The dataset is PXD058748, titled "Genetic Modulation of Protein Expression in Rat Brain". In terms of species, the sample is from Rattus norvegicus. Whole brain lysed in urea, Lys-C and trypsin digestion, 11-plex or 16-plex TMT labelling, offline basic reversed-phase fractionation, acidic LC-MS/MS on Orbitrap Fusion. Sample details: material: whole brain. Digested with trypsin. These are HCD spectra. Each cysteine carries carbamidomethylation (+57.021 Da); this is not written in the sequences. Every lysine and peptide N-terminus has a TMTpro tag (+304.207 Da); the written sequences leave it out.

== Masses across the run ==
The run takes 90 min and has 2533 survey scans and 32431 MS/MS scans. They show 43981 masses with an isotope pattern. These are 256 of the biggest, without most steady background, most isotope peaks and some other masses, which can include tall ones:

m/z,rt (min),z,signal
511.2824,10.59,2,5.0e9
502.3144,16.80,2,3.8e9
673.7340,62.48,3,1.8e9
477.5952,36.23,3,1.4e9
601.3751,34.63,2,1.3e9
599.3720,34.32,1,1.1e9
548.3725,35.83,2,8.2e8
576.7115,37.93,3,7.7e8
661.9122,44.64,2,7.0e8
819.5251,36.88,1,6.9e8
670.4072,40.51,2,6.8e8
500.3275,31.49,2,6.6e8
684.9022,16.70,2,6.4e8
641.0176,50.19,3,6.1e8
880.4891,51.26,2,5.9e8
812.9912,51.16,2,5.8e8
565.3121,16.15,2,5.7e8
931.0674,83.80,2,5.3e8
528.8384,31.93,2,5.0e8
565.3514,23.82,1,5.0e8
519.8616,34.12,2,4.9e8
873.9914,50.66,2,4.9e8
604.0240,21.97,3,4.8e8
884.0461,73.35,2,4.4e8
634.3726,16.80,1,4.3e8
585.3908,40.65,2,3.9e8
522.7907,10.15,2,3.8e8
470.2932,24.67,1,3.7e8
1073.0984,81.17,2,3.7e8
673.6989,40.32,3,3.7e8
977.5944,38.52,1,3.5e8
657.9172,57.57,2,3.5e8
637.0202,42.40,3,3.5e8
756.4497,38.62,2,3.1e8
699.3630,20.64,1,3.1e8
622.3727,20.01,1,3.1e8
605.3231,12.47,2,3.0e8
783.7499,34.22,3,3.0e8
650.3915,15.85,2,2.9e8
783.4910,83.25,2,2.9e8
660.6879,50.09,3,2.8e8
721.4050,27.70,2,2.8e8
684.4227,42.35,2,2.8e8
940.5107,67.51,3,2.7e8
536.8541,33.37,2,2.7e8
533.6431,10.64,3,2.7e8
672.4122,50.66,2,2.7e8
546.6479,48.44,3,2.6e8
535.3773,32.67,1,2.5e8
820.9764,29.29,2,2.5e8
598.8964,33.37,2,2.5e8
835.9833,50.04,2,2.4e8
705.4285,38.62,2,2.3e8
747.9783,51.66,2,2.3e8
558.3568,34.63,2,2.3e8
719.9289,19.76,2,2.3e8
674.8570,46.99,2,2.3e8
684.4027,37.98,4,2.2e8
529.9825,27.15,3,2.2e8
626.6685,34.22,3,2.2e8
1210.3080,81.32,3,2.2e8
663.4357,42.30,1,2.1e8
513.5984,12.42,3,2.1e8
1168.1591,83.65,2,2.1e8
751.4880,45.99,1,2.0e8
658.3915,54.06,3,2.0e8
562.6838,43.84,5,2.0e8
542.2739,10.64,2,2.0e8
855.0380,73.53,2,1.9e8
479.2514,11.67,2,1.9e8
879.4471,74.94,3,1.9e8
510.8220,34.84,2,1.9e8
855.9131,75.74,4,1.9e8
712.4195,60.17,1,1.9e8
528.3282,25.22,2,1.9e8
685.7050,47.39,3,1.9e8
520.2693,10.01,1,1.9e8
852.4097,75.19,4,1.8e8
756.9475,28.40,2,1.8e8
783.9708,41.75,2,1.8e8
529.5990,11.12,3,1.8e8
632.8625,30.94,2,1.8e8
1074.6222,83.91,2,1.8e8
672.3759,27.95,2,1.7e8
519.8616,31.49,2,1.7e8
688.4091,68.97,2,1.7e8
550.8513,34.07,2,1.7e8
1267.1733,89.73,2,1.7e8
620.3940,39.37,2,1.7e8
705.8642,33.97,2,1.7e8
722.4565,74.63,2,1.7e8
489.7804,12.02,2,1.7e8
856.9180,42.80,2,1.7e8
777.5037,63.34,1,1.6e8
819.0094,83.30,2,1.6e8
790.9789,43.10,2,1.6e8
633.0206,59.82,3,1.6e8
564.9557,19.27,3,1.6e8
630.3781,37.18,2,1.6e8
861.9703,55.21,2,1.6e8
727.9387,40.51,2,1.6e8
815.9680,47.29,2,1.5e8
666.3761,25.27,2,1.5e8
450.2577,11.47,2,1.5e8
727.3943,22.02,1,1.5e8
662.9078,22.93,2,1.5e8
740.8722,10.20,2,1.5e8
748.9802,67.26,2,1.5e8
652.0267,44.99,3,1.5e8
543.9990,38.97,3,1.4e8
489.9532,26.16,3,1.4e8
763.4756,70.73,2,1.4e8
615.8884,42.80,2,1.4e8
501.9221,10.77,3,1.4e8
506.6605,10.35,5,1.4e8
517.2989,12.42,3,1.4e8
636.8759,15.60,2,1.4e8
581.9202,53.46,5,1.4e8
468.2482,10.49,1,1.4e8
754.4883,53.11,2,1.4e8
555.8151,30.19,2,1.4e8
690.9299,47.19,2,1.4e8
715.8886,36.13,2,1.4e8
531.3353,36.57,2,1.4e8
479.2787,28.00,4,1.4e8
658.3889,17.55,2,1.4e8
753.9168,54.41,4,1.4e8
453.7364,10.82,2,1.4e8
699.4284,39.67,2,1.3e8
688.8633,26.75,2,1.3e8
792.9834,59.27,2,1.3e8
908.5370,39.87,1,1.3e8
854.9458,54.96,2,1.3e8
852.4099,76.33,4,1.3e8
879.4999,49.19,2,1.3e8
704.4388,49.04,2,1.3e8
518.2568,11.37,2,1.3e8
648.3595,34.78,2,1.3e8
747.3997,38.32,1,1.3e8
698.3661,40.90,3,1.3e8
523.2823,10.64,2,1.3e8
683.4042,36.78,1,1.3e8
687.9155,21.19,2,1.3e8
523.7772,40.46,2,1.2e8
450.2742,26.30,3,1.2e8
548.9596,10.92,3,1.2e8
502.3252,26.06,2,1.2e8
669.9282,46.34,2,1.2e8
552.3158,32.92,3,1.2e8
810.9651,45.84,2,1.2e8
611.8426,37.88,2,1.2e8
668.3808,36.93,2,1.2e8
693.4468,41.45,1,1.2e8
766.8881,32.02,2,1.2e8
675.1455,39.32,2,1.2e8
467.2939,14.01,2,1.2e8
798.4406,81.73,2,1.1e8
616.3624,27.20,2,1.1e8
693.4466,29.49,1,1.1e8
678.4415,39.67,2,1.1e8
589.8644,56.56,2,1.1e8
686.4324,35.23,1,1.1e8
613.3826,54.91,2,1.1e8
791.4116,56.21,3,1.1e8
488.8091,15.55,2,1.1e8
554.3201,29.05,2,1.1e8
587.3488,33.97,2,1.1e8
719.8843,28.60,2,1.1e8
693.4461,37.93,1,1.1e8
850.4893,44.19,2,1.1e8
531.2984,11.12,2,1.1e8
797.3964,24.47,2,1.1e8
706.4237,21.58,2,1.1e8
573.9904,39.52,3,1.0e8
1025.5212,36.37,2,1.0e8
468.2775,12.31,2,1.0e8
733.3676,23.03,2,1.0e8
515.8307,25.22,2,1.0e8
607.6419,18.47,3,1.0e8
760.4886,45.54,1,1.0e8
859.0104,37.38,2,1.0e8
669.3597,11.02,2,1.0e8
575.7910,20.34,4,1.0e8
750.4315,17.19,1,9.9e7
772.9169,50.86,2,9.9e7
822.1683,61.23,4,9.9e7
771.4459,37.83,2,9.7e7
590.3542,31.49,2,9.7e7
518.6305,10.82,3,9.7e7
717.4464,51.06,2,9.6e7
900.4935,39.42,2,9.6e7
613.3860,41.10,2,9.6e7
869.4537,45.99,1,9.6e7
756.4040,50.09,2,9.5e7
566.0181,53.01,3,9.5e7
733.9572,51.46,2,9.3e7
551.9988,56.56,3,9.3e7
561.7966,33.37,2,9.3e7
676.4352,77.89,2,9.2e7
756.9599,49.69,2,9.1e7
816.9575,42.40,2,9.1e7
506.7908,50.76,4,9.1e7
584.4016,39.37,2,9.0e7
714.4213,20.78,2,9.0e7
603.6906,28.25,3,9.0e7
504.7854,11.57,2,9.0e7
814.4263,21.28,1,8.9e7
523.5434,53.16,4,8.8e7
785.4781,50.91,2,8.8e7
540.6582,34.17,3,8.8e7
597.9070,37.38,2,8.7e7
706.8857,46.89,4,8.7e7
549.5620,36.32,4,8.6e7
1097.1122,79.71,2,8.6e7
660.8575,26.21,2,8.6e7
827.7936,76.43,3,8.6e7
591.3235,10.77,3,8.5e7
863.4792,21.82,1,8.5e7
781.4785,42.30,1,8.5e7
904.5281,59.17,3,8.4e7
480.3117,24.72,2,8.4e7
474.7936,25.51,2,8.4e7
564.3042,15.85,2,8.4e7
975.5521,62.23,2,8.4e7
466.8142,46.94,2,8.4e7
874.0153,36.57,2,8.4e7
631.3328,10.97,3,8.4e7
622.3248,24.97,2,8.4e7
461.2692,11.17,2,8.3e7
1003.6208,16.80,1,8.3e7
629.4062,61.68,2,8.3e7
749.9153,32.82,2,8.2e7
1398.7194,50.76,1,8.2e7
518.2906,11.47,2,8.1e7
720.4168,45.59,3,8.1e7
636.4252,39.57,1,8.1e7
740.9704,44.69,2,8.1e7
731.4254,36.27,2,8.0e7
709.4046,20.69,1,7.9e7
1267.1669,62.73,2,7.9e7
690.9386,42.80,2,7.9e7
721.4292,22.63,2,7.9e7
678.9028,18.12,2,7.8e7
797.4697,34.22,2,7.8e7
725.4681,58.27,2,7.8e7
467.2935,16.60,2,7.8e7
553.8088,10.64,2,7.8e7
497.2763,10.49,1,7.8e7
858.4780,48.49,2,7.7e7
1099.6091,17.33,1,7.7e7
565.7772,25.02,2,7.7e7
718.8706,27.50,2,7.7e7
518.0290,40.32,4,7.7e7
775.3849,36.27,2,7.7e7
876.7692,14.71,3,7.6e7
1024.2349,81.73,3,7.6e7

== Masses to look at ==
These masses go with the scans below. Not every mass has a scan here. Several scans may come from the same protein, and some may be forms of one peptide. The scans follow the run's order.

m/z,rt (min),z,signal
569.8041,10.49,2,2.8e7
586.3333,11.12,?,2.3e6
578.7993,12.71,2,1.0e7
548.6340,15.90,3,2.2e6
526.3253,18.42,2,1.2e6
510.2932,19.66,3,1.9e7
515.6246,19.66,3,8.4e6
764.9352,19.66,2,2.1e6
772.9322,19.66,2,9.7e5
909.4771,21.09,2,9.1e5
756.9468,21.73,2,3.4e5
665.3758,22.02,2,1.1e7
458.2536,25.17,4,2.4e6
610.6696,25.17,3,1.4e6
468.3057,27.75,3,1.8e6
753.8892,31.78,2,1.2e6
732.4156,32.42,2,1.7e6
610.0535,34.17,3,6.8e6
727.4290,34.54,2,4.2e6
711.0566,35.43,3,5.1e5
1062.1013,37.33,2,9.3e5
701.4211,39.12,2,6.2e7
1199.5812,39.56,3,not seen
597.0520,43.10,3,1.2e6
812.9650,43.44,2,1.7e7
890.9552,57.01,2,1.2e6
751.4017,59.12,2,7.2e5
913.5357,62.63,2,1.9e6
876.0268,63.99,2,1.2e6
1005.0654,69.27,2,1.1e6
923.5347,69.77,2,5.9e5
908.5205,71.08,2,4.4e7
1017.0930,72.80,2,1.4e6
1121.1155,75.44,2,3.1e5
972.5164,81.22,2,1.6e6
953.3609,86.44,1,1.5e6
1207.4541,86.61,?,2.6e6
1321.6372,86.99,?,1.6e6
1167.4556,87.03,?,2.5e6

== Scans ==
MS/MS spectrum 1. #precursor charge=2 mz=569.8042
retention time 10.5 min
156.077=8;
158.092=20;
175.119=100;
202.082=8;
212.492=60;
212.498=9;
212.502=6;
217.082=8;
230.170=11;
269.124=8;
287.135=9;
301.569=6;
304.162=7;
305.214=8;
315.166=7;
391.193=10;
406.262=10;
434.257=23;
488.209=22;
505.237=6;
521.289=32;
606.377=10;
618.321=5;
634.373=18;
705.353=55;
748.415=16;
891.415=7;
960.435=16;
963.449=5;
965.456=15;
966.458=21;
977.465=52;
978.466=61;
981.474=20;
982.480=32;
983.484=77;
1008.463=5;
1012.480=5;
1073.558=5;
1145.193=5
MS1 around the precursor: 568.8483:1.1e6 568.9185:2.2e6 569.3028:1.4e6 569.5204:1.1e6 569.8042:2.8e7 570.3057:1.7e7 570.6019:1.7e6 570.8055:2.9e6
Ranking:
  ESLNSER	0.95
Protein: Hamartin (Tsc1, Q9Z136)
Fragment ions: y1-17 = 158.092, y1 = 175.119, int NS = 202.082, int SE = 217.082, y2-17 = 287.135, y2 = 304.162, tag ion = 305.214, int SLN = 315.166, y3 = 391.193, a1 = 406.262, b1 = 434.257, y4-17 = 488.209, y4 = 505.237, b2 = 521.289, a3 = 606.377, y5 = 618.321, b3 = 634.373, y6 = 705.353, b4 = 748.415

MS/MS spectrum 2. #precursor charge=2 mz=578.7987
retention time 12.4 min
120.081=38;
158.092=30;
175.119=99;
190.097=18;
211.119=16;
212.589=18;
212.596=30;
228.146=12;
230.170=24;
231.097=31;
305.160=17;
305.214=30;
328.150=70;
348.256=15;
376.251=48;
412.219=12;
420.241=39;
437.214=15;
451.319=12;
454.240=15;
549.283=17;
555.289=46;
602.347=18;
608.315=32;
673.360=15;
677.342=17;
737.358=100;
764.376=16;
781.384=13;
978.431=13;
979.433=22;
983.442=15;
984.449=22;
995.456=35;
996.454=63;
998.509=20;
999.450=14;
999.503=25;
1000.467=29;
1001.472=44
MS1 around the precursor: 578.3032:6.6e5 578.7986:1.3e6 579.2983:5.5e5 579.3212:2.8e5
Ranking:
  DTAQDFR	0.50
Protein: E3 ubiquitin-protein ligase TRIM35 (Trim35, Q5RKG6), if the peptide is right
Fragment ions: imm. F = 120.081, y1-17 = 158.092, y1 = 175.119, y2-17 = 305.160, tag ion = 305.214, b1 = 420.241, y3 = 437.214, y6 = 737.358

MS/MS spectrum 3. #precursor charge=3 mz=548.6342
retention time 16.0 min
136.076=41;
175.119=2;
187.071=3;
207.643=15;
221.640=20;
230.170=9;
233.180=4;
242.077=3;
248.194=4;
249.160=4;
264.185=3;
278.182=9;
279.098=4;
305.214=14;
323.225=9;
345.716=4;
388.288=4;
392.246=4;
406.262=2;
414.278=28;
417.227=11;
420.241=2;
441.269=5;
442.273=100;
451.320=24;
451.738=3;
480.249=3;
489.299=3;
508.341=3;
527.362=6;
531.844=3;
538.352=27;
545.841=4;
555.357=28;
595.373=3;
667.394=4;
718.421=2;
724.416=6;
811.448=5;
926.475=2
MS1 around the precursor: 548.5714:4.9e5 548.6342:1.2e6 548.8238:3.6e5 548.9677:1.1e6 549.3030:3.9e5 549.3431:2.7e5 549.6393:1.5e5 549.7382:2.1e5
Ranking:
  HLYDSGESK	0.99
Protein: F-actin monooxygenase (Mical3, A0A8I6A4K7)
Fragment ions: imm. Y = 136.076, int GE = 187.071, b1^2 = 221.640, b2^2 = 278.182, int YD = 279.098, tag ion = 305.214, a1 = 414.278, b4^2 = 417.227, b1 = 442.273, y1 = 451.320, b5-18^2 = 451.738, b6-18^2 = 480.249, a2 = 527.362, y2 = 538.352, b2 = 555.357, y3 = 667.394, b3 = 718.421, y4 = 724.416, y5 = 811.448, y6 = 926.475

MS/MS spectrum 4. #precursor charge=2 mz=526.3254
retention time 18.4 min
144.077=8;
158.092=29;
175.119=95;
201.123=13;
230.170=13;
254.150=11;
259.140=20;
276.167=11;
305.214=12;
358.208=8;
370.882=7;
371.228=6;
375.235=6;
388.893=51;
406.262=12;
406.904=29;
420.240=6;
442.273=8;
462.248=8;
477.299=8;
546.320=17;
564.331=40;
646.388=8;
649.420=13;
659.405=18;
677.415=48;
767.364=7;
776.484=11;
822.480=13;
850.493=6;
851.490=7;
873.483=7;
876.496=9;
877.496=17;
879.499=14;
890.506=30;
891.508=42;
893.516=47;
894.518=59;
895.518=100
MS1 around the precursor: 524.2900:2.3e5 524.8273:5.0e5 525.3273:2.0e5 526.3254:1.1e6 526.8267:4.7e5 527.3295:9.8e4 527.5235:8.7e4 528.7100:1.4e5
Ranking:
  TASLVTR	0.99
Protein: Serine/threonine-protein kinase TAO1 (Taok1, O88664)
Fragment ions: y1-17 = 158.092, y1 = 175.119, y2-17 = 259.140, y2 = 276.167, tag ion = 305.214, y3-17 = 358.208, int ASLV = 371.228, y3 = 375.235, b1 = 406.262, b2 = 477.299, b3-18 = 546.320, b3 = 564.331, y6 = 646.388, a4 = 649.420, b4-18 = 659.405, b4 = 677.415, b5 = 776.484

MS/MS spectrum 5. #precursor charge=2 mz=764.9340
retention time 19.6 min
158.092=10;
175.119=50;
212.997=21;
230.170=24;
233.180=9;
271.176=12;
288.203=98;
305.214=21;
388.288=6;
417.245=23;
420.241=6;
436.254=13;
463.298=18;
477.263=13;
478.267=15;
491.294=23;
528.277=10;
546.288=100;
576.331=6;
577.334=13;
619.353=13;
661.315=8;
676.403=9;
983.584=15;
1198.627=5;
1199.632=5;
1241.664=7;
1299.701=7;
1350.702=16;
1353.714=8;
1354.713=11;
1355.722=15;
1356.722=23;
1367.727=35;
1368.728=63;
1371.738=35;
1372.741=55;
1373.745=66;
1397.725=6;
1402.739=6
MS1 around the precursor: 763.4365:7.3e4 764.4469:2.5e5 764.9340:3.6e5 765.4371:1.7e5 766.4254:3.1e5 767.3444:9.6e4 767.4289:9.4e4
Ranking:
  MKDEELR	0.99
Protein: Septin-5 (Septin5, Q9JJM9)
Fragment ions: y1-17 = 158.092, y1 = 175.119, y2-17 = 271.176, y2 = 288.203, tag ion = 305.214, y3 = 417.245, b1 = 436.254, y4-18 = 528.277, y4 = 546.288, y5 = 661.315, b3 = 983.584, b5 = 1241.664

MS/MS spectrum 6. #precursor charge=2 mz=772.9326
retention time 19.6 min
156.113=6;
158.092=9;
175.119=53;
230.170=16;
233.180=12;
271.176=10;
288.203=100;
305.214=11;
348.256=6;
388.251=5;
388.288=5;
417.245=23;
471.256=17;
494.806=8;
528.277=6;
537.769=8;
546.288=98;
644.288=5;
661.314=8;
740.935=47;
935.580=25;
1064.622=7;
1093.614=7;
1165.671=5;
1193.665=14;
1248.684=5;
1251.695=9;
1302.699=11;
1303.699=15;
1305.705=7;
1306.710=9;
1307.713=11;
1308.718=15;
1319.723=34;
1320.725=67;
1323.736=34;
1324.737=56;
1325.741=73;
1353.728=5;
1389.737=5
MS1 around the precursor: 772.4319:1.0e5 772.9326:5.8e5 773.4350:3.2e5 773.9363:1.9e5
Relative to scan 5, this peptide measures about 16.00 Da heavier. Recurring here: scan 5's y1, y2, y3, y4 and y5.
Ranking:
  M(+15.99)KDEELR	0.99
Protein: Septin-5 (Septin5, Q9JJM9)
Fragment ions: y1-17 = 158.092, y1 = 175.119, y2-17 = 271.176, y2 = 288.203, tag ion = 305.214, y3 = 417.245, y4-18 = 528.277, y4 = 546.288, y5-17 = 644.288, y5 = 661.314, precursor-64^2 = 740.935, b3-64 = 935.580, b4-64 = 1064.622, y6 = 1093.614, b5-64 = 1193.665, b6-17 = 1353.728

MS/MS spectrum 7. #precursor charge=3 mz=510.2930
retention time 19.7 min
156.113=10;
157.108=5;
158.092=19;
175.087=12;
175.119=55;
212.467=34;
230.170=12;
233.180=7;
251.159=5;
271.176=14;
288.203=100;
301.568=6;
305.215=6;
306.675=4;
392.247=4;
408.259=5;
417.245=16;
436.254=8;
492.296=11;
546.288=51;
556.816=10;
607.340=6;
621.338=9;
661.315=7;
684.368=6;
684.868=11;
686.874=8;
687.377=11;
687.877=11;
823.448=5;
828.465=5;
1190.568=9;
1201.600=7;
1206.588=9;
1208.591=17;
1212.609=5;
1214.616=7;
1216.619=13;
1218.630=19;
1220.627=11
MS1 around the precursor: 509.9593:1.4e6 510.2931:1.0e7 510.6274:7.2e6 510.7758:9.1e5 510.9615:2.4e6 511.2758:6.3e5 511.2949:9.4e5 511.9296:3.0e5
The same neutral mass as scan 5, at another charge and at about the same time. Recurring here: scan 5's b1, y1, y2, y3, y4 and y5.
Ranking:
  MKDEELR	0.99
Protein: Septin-5 (Septin5, Q9JJM9)
Fragment ions: y1-18 = 157.108, y1-17 = 158.092, y1 = 175.119, y2-17 = 271.176, y2 = 288.203, tag ion = 305.215, a1 = 408.259, y3 = 417.245, b1 = 436.254, b3^2 = 492.296, y4 = 546.288, b4^2 = 556.816, b5^2 = 621.338, y5 = 661.315

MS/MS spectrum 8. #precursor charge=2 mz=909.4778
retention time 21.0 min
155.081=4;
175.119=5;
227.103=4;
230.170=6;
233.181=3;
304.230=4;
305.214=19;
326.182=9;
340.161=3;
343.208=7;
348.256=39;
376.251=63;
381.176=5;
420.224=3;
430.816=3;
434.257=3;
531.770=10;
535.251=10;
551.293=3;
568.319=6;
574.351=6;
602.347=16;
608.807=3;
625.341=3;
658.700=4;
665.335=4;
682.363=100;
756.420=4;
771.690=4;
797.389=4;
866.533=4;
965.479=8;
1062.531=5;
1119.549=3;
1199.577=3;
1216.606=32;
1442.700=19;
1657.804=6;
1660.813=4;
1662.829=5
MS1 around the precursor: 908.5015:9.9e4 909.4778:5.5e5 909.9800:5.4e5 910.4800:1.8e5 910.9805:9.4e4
Ranking:
  APEPGPPADGGPGAPAR	0.99
Protein: Sorting nexin (Snx18, D3ZZ38)
Fragment ions: int PG = 155.081, y1 = 175.119, int PE = 227.103, tag ion = 305.214, y3-17 = 326.182, y3 = 343.208, a1 = 348.256, b1 = 376.251, int PEPG = 381.176, int PGPPA = 420.224, y12^2 = 531.770, int PGPPAD = 535.251, y6-17 = 551.293, y6 = 568.319, a3 = 574.351, b3 = 602.347, y14^2 = 608.807, y7 = 625.341, y8-17 = 665.335, y8 = 682.363, b5 = 756.420, y9 = 797.389, y11 = 965.479, y12 = 1062.531, y13 = 1119.549, y14-17 = 1199.577, y14 = 1216.606, y16 = 1442.700

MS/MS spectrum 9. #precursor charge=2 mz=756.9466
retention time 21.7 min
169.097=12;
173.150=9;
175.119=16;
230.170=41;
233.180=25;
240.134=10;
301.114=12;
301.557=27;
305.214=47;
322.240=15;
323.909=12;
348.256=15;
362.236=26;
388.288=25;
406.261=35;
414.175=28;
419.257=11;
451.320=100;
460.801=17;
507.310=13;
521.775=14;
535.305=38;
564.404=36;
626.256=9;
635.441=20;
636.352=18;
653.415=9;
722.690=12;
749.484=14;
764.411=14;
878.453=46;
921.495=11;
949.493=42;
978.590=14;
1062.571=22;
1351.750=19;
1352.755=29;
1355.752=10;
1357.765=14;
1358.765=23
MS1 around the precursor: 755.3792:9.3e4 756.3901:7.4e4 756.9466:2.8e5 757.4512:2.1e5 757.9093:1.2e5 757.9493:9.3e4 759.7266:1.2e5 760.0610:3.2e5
Ranking:
  TETQNALK	0.99
Protein: Transcriptional regulator ATRX (Atrx, A0A8I6GFB1)
Fragment ions: tag ion = 305.214, b1 = 406.261, y1 = 451.320, a2 = 507.310, b2 = 535.305, y2 = 564.404, y3 = 635.441, b3 = 636.352, y4 = 749.484, b4 = 764.411, b5 = 878.453, a6 = 921.495, b6 = 949.493, y6 = 978.590, b7 = 1062.571

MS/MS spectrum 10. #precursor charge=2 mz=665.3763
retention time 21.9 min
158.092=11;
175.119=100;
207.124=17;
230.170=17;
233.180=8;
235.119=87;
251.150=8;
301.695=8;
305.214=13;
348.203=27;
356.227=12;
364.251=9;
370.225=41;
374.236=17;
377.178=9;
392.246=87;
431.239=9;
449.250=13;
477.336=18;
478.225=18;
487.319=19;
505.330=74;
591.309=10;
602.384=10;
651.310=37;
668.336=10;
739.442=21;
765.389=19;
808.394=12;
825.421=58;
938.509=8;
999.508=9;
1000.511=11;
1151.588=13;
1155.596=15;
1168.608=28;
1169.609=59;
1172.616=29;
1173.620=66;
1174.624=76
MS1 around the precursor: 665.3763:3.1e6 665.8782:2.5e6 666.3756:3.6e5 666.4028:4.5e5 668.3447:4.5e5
Ranking:
  SIPHITSDR	0.99
Protein: Dihydropyrimidinase-related protein 1 (Crmp1, Q62950)
Fragment ions: y1-17 = 158.092, y1 = 175.119, int PH-28 = 207.124, int PH = 235.119, int HI = 251.150, tag ion = 305.214, int IPH = 348.203, a1 = 364.251, b4^2 = 370.225, y3 = 377.178, b1 = 392.246, int PHIT = 449.250, a2 = 477.336, y4 = 478.225, b2-18 = 487.319, b2 = 505.330, y5 = 591.309, b3 = 602.384, int PHITSD = 651.310, b4 = 739.442, y7-17 = 808.394, y7 = 825.421, y8 = 938.509

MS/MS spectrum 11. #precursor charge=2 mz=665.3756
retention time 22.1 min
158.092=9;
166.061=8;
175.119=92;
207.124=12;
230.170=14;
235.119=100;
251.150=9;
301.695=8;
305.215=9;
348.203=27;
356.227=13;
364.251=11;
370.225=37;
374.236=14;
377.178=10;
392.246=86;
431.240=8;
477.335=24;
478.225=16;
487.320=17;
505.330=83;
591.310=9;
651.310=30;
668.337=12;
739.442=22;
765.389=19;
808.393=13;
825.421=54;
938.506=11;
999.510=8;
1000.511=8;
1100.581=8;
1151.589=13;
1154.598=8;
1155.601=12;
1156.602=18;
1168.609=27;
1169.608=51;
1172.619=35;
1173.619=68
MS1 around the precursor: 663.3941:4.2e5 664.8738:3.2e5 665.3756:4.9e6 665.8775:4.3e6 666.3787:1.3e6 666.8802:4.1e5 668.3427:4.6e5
The same precursor as scan 10 and at about the same time. Shared peaks include scan 10's b4, b4^2, y1, y3, y4, y5, y7 and y8.
Ranking:
  SIPHITSDR	0.99
Protein: Dihydropyrimidinase-related protein 1 (Crmp1, Q62950)
Fragment ions: y1-17 = 158.092, y1 = 175.119, int PH-28 = 207.124, int PH = 235.119, int HI = 251.150, tag ion = 305.215, int IPH = 348.203, a1 = 364.251, b4^2 = 370.225, y3 = 377.178, b1 = 392.246, a2 = 477.335, y4 = 478.225, b2-18 = 487.320, b2 = 505.330, y5 = 591.310, int PHITSD = 651.310, b4 = 739.442, y7-17 = 808.393, y7 = 825.421, y8 = 938.506

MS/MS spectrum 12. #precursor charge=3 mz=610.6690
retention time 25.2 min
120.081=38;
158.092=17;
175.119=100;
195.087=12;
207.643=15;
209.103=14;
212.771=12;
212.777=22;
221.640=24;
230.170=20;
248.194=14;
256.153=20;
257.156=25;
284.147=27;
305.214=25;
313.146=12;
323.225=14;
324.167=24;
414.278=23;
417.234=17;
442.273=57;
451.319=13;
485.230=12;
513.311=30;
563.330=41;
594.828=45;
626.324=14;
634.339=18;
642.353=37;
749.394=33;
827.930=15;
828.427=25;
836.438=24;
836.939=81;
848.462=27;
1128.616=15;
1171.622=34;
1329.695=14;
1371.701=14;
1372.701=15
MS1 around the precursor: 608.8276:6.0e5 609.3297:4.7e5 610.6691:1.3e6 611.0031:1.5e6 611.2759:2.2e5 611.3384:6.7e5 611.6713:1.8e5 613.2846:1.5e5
Ranking:
  HAEPSRVGELFQR	0.99
Protein: Alpha-internexin (Ina, P23565)
Fragment ions: imm. F = 120.081, y1-17 = 158.092, y1 = 175.119, b1^2 = 221.640, b2^2 = 257.156, tag ion = 305.214, a1 = 414.278, b1 = 442.273, b2 = 513.311, y4 = 563.330, y10^2 = 594.828, int PSRVGE = 626.324, b9^2 = 634.339, b3 = 642.353, y6 = 749.394, y7 = 848.462, y10-17 = 1171.622, y12-17 = 1371.701, y12-17 iso1 = 1372.701

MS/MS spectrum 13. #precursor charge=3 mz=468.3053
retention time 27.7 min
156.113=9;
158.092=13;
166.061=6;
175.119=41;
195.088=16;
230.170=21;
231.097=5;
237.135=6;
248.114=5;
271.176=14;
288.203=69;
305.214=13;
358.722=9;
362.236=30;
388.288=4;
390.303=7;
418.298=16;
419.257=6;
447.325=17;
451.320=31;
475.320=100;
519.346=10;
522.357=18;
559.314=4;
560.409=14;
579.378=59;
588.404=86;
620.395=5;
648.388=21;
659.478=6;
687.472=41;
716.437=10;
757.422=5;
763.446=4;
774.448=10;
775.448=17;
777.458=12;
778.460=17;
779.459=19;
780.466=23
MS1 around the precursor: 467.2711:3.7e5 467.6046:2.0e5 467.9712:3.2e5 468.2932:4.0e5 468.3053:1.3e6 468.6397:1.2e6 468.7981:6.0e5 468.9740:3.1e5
Ranking:
  GLIVHGAK	0.99
Protein: Ethylmalonyl-CoA decarboxylase (Echdc1, Q6AYG5)
Fragment ions: int HG = 195.088, int VH = 237.135, tag ion = 305.214, y4^2 = 358.722, b1 = 362.236, a2 = 447.325, y1 = 451.320, b2 = 475.320, y2 = 522.357, a3 = 560.409, y3 = 579.378, b3 = 588.404, a4 = 659.478, b4 = 687.472, y4 = 716.437

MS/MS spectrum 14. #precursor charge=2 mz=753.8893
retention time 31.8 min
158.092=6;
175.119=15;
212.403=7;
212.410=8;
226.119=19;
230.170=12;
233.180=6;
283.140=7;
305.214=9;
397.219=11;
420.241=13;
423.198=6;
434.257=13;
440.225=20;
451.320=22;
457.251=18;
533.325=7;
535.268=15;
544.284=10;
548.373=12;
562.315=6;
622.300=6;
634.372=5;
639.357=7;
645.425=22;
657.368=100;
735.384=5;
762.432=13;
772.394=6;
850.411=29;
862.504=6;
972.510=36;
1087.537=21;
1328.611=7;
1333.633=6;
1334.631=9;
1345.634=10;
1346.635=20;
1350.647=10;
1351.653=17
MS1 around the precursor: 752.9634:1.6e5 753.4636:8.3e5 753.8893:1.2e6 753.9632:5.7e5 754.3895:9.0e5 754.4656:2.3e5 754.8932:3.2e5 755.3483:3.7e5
Ranking:
  DDSLDLSPQGR	0.99
Protein: E3 ubiquitin-protein ligase TRIP12 (Trip12, F1LP64)
Fragment ions: y1-17 = 158.092, y1 = 175.119, int PQ = 226.119, int PQG = 283.140, tag ion = 305.214, b1 = 420.241, y4-17 = 440.225, y4 = 457.251, b2 = 535.268, y5 = 544.284, b3 = 622.300, y6-18 = 639.357, y6 = 657.368, b4 = 735.384, y7 = 772.394, b5 = 850.411, y9 = 972.510, y10 = 1087.537

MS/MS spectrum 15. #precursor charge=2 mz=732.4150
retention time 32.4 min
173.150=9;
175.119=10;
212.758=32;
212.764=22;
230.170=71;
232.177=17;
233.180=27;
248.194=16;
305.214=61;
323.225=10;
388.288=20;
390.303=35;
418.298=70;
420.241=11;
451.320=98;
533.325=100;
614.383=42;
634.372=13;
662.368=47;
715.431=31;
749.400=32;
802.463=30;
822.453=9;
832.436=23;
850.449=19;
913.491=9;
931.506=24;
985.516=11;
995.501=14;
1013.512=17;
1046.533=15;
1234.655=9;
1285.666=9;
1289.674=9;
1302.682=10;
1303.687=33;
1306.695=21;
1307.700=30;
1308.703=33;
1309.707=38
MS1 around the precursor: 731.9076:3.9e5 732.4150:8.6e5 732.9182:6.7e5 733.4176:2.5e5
Ranking:
  LDESTYK	0.99
Protein: FAST kinase domain-containing protein 2, mitochondrial (Fastkd2, Q5M7V7)
Fragment ions: tag ion = 305.214, a1 = 390.303, b1 = 418.298, y1 = 451.320, b2 = 533.325, y2 = 614.383, a3 = 634.372, b3 = 662.368, y3 = 715.431, b4 = 749.400, y4 = 802.463, a5 = 822.453, b5-18 = 832.436, b5 = 850.449, y5-18 = 913.491, y5 = 931.506, a6 = 985.516, b6-18 = 995.501, b6 = 1013.512, y6 = 1046.533

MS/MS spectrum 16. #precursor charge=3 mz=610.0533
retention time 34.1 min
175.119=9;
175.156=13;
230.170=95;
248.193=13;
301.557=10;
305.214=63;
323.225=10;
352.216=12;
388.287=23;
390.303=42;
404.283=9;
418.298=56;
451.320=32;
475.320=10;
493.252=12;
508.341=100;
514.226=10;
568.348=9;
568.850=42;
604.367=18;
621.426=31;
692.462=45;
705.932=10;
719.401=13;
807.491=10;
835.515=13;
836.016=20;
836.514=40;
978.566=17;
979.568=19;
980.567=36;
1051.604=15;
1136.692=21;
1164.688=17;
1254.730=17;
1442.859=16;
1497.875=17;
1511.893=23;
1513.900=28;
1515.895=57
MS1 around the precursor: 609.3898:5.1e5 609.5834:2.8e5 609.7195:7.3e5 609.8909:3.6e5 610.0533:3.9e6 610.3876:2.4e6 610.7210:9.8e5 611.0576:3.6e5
Ranking:
  IGKNDAIGK	0.99
Protein: Synaptotagmin-1 (Syt1, P21707)
Fragment ions: tag ion = 305.214, a1 = 390.303, b1 = 418.298, y1 = 451.320, b2 = 475.320, y2 = 508.341, b5^2 = 568.850, b6^2 = 604.367, y3 = 621.426, y4 = 692.462, y8^2 = 705.932, int GKND = 719.401, y5 = 807.491, b5 = 1136.692

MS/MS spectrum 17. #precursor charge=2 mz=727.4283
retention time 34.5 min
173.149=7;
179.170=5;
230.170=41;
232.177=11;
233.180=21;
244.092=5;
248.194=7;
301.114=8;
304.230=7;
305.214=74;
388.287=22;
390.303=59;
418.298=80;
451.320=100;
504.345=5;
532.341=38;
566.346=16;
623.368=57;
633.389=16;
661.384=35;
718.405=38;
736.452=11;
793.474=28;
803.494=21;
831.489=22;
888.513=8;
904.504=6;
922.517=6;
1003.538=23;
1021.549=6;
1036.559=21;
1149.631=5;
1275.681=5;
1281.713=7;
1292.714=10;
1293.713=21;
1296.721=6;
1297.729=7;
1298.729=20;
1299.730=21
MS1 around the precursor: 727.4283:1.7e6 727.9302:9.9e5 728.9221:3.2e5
Ranking:
  INEGIGDK	0.99
Protein: P-type phospholipid transporter (Abcb1a, A0A9K3Y745)
Fragment ions: int NE = 244.092, int NEG = 301.114, tag ion = 305.214, a1 = 390.303, b1 = 418.298, y1 = 451.320, a2 = 504.345, b2 = 532.341, y2 = 566.346, y3 = 623.368, a3 = 633.389, b3 = 661.384, b4 = 718.405, y4 = 736.452, y5 = 793.474, a5 = 803.494, b5 = 831.489, b6 = 888.513, y6-18 = 904.504, y6 = 922.517, b7 = 1003.538, y7 = 1036.559

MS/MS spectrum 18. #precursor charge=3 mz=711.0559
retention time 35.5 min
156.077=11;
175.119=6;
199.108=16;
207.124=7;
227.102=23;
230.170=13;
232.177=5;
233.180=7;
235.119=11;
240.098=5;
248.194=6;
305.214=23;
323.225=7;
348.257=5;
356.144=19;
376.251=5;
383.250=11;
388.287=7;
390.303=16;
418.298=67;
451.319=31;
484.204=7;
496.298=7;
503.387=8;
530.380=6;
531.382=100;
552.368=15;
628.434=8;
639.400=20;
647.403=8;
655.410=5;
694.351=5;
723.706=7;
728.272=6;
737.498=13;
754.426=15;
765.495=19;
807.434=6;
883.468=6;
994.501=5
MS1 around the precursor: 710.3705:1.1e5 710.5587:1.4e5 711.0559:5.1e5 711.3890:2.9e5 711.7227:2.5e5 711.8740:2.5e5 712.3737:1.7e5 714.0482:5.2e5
Ranking:
  LLPHPEEQEDSTK	0.99
Protein: Receptor-type tyrosine-protein phosphatase N2 (Ptprn2, Q63475)
Fragment ions: int PE-28 = 199.108, int PH-28 = 207.124, int PE = 227.102, int PH = 235.119, tag ion = 305.214, int PEE = 356.144, b4^2 = 383.250, a1 = 390.303, b1 = 418.298, y1 = 451.319, int PEEQ = 484.204, b6^2 = 496.298, a2 = 503.387, b2 = 531.382, y2 = 552.368, b3 = 628.434, y3 = 639.400, int PEEQED = 728.272, a4 = 737.498, y4 = 754.426, b4 = 765.495, y5 = 883.468, y6-17 = 994.501

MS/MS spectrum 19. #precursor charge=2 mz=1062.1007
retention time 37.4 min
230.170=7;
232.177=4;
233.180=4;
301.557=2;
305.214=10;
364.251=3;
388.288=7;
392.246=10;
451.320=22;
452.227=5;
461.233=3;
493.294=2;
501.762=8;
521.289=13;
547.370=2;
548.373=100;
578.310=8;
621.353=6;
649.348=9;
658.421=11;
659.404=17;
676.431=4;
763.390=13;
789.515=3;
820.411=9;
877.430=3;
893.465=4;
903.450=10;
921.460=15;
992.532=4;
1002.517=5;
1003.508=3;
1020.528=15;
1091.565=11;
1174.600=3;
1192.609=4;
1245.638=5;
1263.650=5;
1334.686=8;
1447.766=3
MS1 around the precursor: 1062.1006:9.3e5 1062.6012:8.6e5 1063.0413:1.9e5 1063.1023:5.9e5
Ranking:
  SEGANGTVATAAIQPK	0.99
Protein: SH3 domain-containing kinase-binding protein 1 (Sh3kbp1, Q925Q9)
Fragment ions: tag ion = 305.214, a1 = 364.251, b1 = 392.246, y1 = 451.320, a2 = 493.294, b2 = 521.289, y2 = 548.373, b3 = 578.310, a4 = 621.353, b4 = 649.348, y3-18 = 658.421, y3-17 = 659.404, y3 = 676.431, b5 = 763.390, y4 = 789.515, b6 = 820.411, a7 = 893.465, b7-18 = 903.450, b7 = 921.460, a8 = 992.532, b8-18 = 1002.517, b8-17 = 1003.508, b8 = 1020.528, b9 = 1091.565, b10-18 = 1174.600, b10 = 1192.609, b11-18 = 1245.638, b11 = 1263.650, b12 = 1334.686, b13 = 1447.766

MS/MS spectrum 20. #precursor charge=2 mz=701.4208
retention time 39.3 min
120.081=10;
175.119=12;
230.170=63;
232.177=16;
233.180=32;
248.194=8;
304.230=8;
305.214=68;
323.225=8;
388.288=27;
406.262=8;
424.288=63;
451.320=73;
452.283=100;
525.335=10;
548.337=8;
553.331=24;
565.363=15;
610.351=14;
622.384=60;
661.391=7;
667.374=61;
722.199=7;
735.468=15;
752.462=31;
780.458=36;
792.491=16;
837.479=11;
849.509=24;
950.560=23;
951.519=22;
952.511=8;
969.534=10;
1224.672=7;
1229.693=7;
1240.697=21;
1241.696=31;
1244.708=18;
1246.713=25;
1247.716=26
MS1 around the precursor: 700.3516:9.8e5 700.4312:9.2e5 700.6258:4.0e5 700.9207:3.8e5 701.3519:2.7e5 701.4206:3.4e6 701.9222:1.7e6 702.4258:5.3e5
Ranking:
  FTGGIGNK	0.99
Protein: Glutamate decarboxylase 2 (Gad2, Q05683)
Fragment ions: imm. F = 120.081, tag ion = 305.214, a1 = 424.288, y1 = 451.320, b1 = 452.283, a2 = 525.335, y2-17 = 548.337, b2 = 553.331, y2 = 565.363, b3 = 610.351, y3 = 622.384, b4 = 667.374, y4 = 735.468, a5 = 752.462, b5 = 780.458, y5 = 792.491, b6 = 837.479, y6 = 849.509, y7 = 950.560, b7 = 951.519

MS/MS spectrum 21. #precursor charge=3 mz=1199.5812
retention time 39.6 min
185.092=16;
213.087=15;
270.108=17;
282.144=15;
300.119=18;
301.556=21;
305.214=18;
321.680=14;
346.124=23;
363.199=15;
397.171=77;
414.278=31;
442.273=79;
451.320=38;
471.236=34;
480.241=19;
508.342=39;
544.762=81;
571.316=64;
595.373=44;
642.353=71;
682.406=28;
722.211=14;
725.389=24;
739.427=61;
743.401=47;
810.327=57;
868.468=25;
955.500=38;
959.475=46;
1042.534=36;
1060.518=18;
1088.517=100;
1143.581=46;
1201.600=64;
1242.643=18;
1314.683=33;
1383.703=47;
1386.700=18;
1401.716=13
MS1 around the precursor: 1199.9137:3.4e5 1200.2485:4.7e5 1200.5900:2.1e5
Ranking:
  HEATSEEILSPPSDSGGPDGSVTSSEGSSGK	0.99
Protein: F-actin monooxygenase (Mical3, A0A8I6A4K7)
Fragment ions: int SP = 185.092, int PD = 213.087, int GPD = 270.108, int SPP = 282.144, int PSD = 300.119, tag ion = 305.214, b3^2 = 321.680, int SEE = 346.124, b4-18^2 = 363.199, int PPSD = 397.171, a1 = 414.278, b1 = 442.273, y1 = 451.320, b6-18^2 = 471.236, b6^2 = 480.241, y2 = 508.342, b7^2 = 544.762, b2 = 571.316, y3 = 595.373, b3 = 642.353, y4 = 682.406, b4-18 = 725.389, y5 = 739.427, b4 = 743.401, y6 = 868.468, y7 = 955.500, b6 = 959.475, y8 = 1042.534, a7 = 1060.518, b7 = 1088.517, y9 = 1143.581, b8 = 1201.600, y10 = 1242.643, b9 = 1314.683, b10-18 = 1383.703, y12 = 1386.700, b10 = 1401.716

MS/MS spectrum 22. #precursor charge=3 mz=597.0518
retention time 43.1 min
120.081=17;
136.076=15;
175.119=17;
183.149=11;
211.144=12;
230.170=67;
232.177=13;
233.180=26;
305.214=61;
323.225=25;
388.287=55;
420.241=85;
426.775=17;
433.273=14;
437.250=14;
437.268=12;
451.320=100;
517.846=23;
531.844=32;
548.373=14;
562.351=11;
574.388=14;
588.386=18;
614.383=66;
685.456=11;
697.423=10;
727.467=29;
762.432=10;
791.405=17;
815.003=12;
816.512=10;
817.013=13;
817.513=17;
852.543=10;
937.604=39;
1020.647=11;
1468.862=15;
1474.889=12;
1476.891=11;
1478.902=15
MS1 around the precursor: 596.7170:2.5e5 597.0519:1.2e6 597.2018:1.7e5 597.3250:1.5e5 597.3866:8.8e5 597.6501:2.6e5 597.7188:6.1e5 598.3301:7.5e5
Ranking:
  DKPLIYK	0.99
Protein: Transcriptional regulator ATRX (Atrx, A0A8I6GFB1)
Fragment ions: imm. Y = 136.076, int PL-28 = 183.149, int PL = 211.144, tag ion = 305.214, b1 = 420.241, b2^2 = 426.775, y1 = 451.320, b4^2 = 531.844, b5^2 = 588.386, y2 = 614.383, y6^2 = 685.456, y3 = 727.467, b2 = 852.543, y5 = 937.604

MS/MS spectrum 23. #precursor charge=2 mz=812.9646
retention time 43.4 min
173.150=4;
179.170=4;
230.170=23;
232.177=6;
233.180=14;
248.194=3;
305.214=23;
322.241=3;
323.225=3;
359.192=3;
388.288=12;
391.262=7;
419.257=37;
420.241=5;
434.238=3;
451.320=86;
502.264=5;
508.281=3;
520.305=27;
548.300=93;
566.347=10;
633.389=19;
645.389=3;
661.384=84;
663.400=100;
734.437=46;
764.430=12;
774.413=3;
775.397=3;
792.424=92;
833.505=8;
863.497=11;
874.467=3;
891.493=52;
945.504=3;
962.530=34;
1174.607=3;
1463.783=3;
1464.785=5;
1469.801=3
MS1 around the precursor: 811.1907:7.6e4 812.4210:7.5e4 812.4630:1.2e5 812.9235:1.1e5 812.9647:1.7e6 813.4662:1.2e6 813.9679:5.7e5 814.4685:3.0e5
Ranking:
  NEIMVAPDK	0.99
Protein: Dynein light chain roadblock-type 1 (Dynlrb1, P62628)
Fragment ions: tag ion = 305.214, a1 = 391.262, b1 = 419.257, y1 = 451.320, a2 = 520.305, b2 = 548.300, y2 = 566.347, a3 = 633.389, y3-18 = 645.389, b3 = 661.384, y3 = 663.400, y4 = 734.437, a4 = 764.430, b4-18 = 774.413, b4-17 = 775.397, b4 = 792.424, y5 = 833.505, a5 = 863.497, b5-17 = 874.467, b5 = 891.493, b6-17 = 945.504, b6 = 962.530, b8 = 1174.607

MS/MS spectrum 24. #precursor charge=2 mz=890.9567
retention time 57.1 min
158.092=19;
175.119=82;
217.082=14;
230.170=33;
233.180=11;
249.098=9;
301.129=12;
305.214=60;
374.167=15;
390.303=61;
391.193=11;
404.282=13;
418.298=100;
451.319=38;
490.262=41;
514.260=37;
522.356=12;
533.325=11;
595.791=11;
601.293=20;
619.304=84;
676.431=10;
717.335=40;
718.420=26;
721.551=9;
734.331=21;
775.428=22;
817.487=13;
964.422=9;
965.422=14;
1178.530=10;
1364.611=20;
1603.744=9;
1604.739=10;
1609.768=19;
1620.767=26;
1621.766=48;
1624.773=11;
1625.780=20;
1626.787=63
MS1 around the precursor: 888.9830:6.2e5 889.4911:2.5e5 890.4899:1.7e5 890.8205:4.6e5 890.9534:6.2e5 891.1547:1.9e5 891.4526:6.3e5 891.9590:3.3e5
Ranking:
  LWNVTEDEVSER	0.99
Protein: Protein odr-4 homolog (Odr4, A0A8I6AVP7)
Fragment ions: y1-17 = 158.092, y1 = 175.119, int SE = 217.082, int WN = 301.129, tag ion = 305.214, y3-17 = 374.167, a1 = 390.303, y3 = 391.193, b1 = 418.298, y4 = 490.262, y5-18 = 601.293, y5 = 619.304, b3 = 718.420, y6 = 734.331, b4 = 817.487, y8 = 964.422

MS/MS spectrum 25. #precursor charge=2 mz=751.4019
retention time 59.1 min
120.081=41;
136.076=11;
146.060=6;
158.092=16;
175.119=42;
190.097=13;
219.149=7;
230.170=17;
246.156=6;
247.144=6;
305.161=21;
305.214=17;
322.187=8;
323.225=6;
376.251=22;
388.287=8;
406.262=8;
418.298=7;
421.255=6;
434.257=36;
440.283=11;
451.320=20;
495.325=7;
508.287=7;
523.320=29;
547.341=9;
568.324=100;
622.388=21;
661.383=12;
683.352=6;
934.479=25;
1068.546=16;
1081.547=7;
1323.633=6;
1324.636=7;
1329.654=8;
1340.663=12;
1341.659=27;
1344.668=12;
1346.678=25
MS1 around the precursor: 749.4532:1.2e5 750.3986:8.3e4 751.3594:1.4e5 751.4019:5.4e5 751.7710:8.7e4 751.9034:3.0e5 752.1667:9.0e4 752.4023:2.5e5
Ranking:
  EINSADFVFR	0.99
Protein: Alpha-2,8-sialyltransferase 8E (St8sia5, Q6ZXC8)
Fragment ions: imm. F = 120.081, y1-17 = 158.092, y1 = 175.119, int FV-28 = 219.149, int FV = 247.144, y2-17 = 305.161, tag ion = 305.214, y2 = 322.187, a1 = 406.262, y3 = 421.255, b1 = 434.257, b2 = 547.341, y4 = 568.324, b3 = 661.383, y5 = 683.352, b6 = 934.479, y9 = 1068.546, b7 = 1081.547

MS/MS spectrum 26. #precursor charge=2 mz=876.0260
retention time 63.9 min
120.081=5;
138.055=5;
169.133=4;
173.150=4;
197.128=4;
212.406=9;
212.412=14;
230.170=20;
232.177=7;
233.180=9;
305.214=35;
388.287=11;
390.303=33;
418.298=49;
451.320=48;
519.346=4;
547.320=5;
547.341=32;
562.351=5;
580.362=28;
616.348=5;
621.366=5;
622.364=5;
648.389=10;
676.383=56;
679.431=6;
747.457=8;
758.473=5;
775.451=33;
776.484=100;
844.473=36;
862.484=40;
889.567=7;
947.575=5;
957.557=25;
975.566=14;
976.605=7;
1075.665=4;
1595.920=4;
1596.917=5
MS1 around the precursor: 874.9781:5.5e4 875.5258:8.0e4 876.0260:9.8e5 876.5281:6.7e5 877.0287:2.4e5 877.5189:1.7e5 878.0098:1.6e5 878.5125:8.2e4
Ranking:
  IEEVSLPVEK	0.99
Protein: Protein arginine N-methyltransferase 3 (Prmt3, O70467)
Fragment ions: int PV-28 = 169.133, int PV = 197.128, tag ion = 305.214, a1 = 390.303, b1 = 418.298, y1 = 451.320, a2 = 519.346, b2 = 547.341, y2-18 = 562.351, y2 = 580.362, a3 = 648.389, b3 = 676.383, y3 = 679.431, a4 = 747.457, y4-18 = 758.473, b4 = 775.451, y4 = 776.484, b5-18 = 844.473, b5 = 862.484, y5 = 889.567, a6 = 947.575, b6-18 = 957.557, b6 = 975.566, y6 = 976.605, y7 = 1075.665

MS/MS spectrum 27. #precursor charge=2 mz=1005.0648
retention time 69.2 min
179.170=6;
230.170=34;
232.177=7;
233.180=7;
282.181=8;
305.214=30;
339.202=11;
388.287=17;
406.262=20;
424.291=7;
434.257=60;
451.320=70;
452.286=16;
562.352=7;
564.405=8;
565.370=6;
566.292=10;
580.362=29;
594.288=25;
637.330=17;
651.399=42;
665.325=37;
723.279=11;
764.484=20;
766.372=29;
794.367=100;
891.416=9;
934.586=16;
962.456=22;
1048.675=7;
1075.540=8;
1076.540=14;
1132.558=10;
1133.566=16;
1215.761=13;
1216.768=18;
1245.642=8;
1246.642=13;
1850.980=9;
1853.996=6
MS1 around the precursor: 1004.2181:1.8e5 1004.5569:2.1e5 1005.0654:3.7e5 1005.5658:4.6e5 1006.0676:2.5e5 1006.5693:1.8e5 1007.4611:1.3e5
Ranking:
  ECAEPALGLLAEK	0.99
Protein: Acid-sensing ion channel 2 (Asic2, Q62962)
Fragment ions: int PAL = 282.181, tag ion = 305.214, int PALG = 339.202, a1 = 406.262, b1 = 434.257, y1 = 451.320, int PALGL = 452.286, y2-18 = 562.352, int PALGLL = 565.370, a2 = 566.292, y2 = 580.362, b2 = 594.288, a3 = 637.330, y3 = 651.399, b3 = 665.325, y4 = 764.484, a4 = 766.372, b4 = 794.367, b5 = 891.416, y6 = 934.586, b6 = 962.456, b7 = 1075.540, b8 = 1132.558, y9 = 1215.761, y9 iso1 = 1216.768, b9 = 1245.642

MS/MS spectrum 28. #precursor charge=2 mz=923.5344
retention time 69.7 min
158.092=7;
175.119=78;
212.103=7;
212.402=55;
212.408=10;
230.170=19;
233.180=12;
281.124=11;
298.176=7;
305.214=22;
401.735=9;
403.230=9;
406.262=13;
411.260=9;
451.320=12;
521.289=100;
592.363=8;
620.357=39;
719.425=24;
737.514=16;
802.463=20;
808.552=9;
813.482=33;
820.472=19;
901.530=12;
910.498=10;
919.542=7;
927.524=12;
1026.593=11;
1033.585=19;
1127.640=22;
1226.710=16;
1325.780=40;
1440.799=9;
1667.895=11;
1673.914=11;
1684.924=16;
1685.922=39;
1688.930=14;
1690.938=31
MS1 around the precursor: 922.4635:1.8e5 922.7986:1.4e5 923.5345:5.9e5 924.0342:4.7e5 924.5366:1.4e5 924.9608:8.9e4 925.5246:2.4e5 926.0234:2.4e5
Ranking:
  TDVVTVNPSIIIDR	0.99
Protein: Alpha-2,8-sialyltransferase 8E (St8sia5, Q6ZXC8)
Fragment ions: y1-17 = 158.092, y1 = 175.119, int NP = 212.103, int PSI = 298.176, tag ion = 305.214, y3 = 403.230, b1 = 406.262, int PSII = 411.260, b2 = 521.289, a3 = 592.363, b3 = 620.357, b4 = 719.425, b5-18 = 802.463, y7 = 813.482, b5 = 820.472, b6-18 = 901.530, y8-17 = 910.498, b6 = 919.542, y8 = 927.524, y9 = 1026.593, b7 = 1033.585, y10 = 1127.640, y11 = 1226.710, y12 = 1325.780, y13 = 1440.799

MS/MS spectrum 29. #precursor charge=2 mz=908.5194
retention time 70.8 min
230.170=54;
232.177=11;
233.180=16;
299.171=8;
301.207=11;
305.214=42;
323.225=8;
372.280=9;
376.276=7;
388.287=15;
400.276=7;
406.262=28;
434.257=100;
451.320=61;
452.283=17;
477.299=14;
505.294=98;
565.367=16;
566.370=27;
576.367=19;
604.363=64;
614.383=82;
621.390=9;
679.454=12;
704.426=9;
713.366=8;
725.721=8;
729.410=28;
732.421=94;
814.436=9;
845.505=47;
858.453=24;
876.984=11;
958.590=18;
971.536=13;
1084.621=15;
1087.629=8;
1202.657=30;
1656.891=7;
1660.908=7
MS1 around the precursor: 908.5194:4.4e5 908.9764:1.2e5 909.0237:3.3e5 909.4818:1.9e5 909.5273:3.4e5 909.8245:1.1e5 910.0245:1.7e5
Ranking:
  EAVQLLEDYK	0.99
Protein: Sideroflexin-5 (Sfxn5, Q8CFD0)
Fragment ions: int AVQ = 299.171, tag ion = 305.214, a1 = 406.262, b1 = 434.257, y1 = 451.320, a2 = 477.299, b2 = 505.294, a3 = 576.367, b3 = 604.363, y2 = 614.383, a4 = 704.426, y3 = 729.410, b4 = 732.421, b5 = 845.505, y4 = 858.453, b6 = 958.590, y5 = 971.536, y6 = 1084.621, b7 = 1087.629, b8 = 1202.657

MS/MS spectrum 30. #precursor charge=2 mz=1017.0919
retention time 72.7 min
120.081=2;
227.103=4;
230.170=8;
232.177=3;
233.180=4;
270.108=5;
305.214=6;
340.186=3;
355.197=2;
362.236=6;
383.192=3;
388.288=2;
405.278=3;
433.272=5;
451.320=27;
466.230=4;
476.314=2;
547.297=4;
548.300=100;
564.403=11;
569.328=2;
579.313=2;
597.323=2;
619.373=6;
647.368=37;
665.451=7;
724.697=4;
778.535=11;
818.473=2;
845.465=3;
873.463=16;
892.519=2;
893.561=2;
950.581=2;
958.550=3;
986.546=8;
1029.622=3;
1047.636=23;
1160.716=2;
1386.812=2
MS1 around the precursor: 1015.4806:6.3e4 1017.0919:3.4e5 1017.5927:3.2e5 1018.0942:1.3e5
Ranking:
  GADVPEIPGDLTLK	0.99
Protein: Rho GTPase activating protein 32 (Arhgap32, A0ABK0LN08)
Fragment ions: int PE = 227.103, int PGD = 270.108, tag ion = 305.214, int PEI = 340.186, b1 = 362.236, int ADVP = 383.192, a2 = 405.278, b2 = 433.272, y1 = 451.320, b3 = 548.300, y2 = 564.403, int PGDLTL = 597.323, a4 = 619.373, b4 = 647.368, y3 = 665.451, y4 = 778.535, a6 = 845.465, b6 = 873.463, y5 = 893.561, y6 = 950.581, a7 = 958.550, b7 = 986.546, y7-18 = 1029.622, y7 = 1047.636, y8 = 1160.716, y10 = 1386.812

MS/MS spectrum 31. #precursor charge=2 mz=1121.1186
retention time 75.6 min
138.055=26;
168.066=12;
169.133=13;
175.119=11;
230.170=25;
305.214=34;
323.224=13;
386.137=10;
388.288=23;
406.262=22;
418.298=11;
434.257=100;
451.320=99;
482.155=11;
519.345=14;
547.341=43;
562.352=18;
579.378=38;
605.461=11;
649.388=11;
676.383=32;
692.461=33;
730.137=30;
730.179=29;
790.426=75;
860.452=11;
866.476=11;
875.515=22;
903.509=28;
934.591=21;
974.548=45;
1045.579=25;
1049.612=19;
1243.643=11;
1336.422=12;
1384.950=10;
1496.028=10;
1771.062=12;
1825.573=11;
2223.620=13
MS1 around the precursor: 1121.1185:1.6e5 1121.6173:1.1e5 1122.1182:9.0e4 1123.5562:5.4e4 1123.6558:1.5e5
Ranking:
  ELENLAAM(+15.99)DLELQK	0.99
Protein: Secretogranin-1 (Chgb, O35314)
Fragment ions: tag ion = 305.214, a1 = 406.262, b1 = 434.257, y1 = 451.320, a2 = 519.345, b2 = 547.341, y2-17 = 562.352, y2 = 579.378, b3 = 676.383, y3 = 692.461, b4 = 790.426, a5 = 875.515, b5 = 903.509, y5 = 934.591, b6 = 974.548, b7 = 1045.579, y6 = 1049.612, b9-64 = 1243.643

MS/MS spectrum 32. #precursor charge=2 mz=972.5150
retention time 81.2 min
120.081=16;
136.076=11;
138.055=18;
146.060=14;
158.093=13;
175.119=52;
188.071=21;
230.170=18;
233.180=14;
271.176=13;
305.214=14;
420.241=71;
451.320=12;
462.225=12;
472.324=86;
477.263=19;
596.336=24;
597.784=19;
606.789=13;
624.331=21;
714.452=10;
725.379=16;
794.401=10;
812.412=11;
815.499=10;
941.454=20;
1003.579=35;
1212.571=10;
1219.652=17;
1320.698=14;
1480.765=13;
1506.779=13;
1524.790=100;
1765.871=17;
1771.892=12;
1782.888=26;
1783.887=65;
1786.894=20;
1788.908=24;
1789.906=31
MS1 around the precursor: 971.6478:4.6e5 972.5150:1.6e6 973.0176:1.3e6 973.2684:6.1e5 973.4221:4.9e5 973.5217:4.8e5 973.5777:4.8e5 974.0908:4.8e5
Ranking:
  DGFTSESTTLEALLR	0.99
Protein: Double PHD fingers 3 (Dpf3, D3Z9E7)
Fragment ions: imm. F = 120.081, y1-17 = 158.093, y1 = 175.119, y2-17 = 271.176, tag ion = 305.214, b1 = 420.241, y4 = 472.324, b2 = 477.263, a3 = 596.336, b3 = 624.331, y6 = 714.452, b4 = 725.379, b5-18 = 794.401, b5 = 812.412, y7 = 815.499, b6 = 941.454, y9 = 1003.579, b9-18 = 1212.571, y11 = 1219.652, y12 = 1320.698, y14-18 = 1506.779, y14 = 1524.790

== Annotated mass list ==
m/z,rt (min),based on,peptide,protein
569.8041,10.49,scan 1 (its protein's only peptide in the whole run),ESLNSER,Tsc1 (rests on one peptide)
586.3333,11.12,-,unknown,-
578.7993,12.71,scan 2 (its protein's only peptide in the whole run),DTAQDFR (uncertain),"Trim35, if the peptide is right (rests on one peptide)"
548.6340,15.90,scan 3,HLYDSGESK,Mical3
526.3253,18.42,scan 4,TASLVTR,Taok1
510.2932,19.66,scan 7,MKDEELR,Septin5
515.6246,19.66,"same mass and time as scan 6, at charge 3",M(+15.99)KDEELR,Septin5
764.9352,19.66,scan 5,MKDEELR,Septin5
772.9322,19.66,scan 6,M(+15.99)KDEELR,Septin5
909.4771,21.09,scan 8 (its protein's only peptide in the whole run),APEPGPPADGGPGAPAR,Snx18 (rests on one peptide)
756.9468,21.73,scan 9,TETQNALK,Atrx
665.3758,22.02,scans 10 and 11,SIPHITSDR,Crmp1
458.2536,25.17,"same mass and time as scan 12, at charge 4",HAEPSRVGELFQR,Ina
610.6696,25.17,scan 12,HAEPSRVGELFQR,Ina
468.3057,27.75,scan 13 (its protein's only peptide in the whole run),GLIVHGAK,Echdc1 (rests on one peptide)
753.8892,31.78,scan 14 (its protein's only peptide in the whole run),DDSLDLSPQGR,Trip12 (rests on one peptide)
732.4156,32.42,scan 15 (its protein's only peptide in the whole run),LDESTYK,Fastkd2 (rests on one peptide)
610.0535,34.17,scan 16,IGKNDAIGK,Syt1
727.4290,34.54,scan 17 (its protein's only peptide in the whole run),INEGIGDK,Abcb1a (rests on one peptide)
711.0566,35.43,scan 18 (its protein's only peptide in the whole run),LLPHPEEQEDSTK,Ptprn2 (rests on one peptide)
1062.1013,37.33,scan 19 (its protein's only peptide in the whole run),SEGANGTVATAAIQPK,Sh3kbp1 (rests on one peptide)
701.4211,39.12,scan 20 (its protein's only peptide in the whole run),FTGGIGNK,Gad2 (rests on one peptide)
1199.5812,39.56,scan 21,HEATSEEILSPPSDSGGPDGSVTSSEGSSGK,Mical3
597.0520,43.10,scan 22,DKPLIYK,Atrx
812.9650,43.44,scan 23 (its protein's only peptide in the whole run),NEIMVAPDK,Dynlrb1 (rests on one peptide)
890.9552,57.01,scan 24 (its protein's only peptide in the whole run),LWNVTEDEVSER,Odr4 (rests on one peptide)
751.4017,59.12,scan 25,EINSADFVFR,St8sia5
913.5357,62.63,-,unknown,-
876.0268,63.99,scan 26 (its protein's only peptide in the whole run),IEEVSLPVEK,Prmt3 (rests on one peptide)
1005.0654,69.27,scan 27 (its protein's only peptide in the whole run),ECAEPALGLLAEK,Asic2 (rests on one peptide)
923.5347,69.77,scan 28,TDVVTVNPSIIIDR,St8sia5
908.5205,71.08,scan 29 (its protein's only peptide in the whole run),EAVQLLEDYK,Sfxn5 (rests on one peptide)
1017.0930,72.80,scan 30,GADVPEIPGDLTLK,Arhgap32
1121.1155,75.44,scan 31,ELENLAAM(+15.99)DLELQK,Chgb
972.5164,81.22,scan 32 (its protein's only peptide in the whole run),DGFTSESTTLEALLR,Dpf3 (rests on one peptide)
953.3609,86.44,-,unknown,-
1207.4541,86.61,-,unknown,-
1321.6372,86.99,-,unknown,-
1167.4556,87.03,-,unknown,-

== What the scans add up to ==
- Scans 3 and 21: 2 peptides of F-actin monooxygenase (Mical3, A0A8I6A4K7). These scans cover residues 486-494 and 1862-1892 of its 2200 residues.
- Scans 9 and 22: 2 peptides of Transcriptional regulator ATRX (Atrx, A0A8I6GFB1). These scans cover residues 1469-1476 and 2045-2051 of its 2471 residues.
- Scans 25 and 28: 2 peptides of Alpha-2,8-sialyltransferase 8E (St8sia5, Q6ZXC8). These scans cover residues 181-190 and 208-221 of its 376 residues.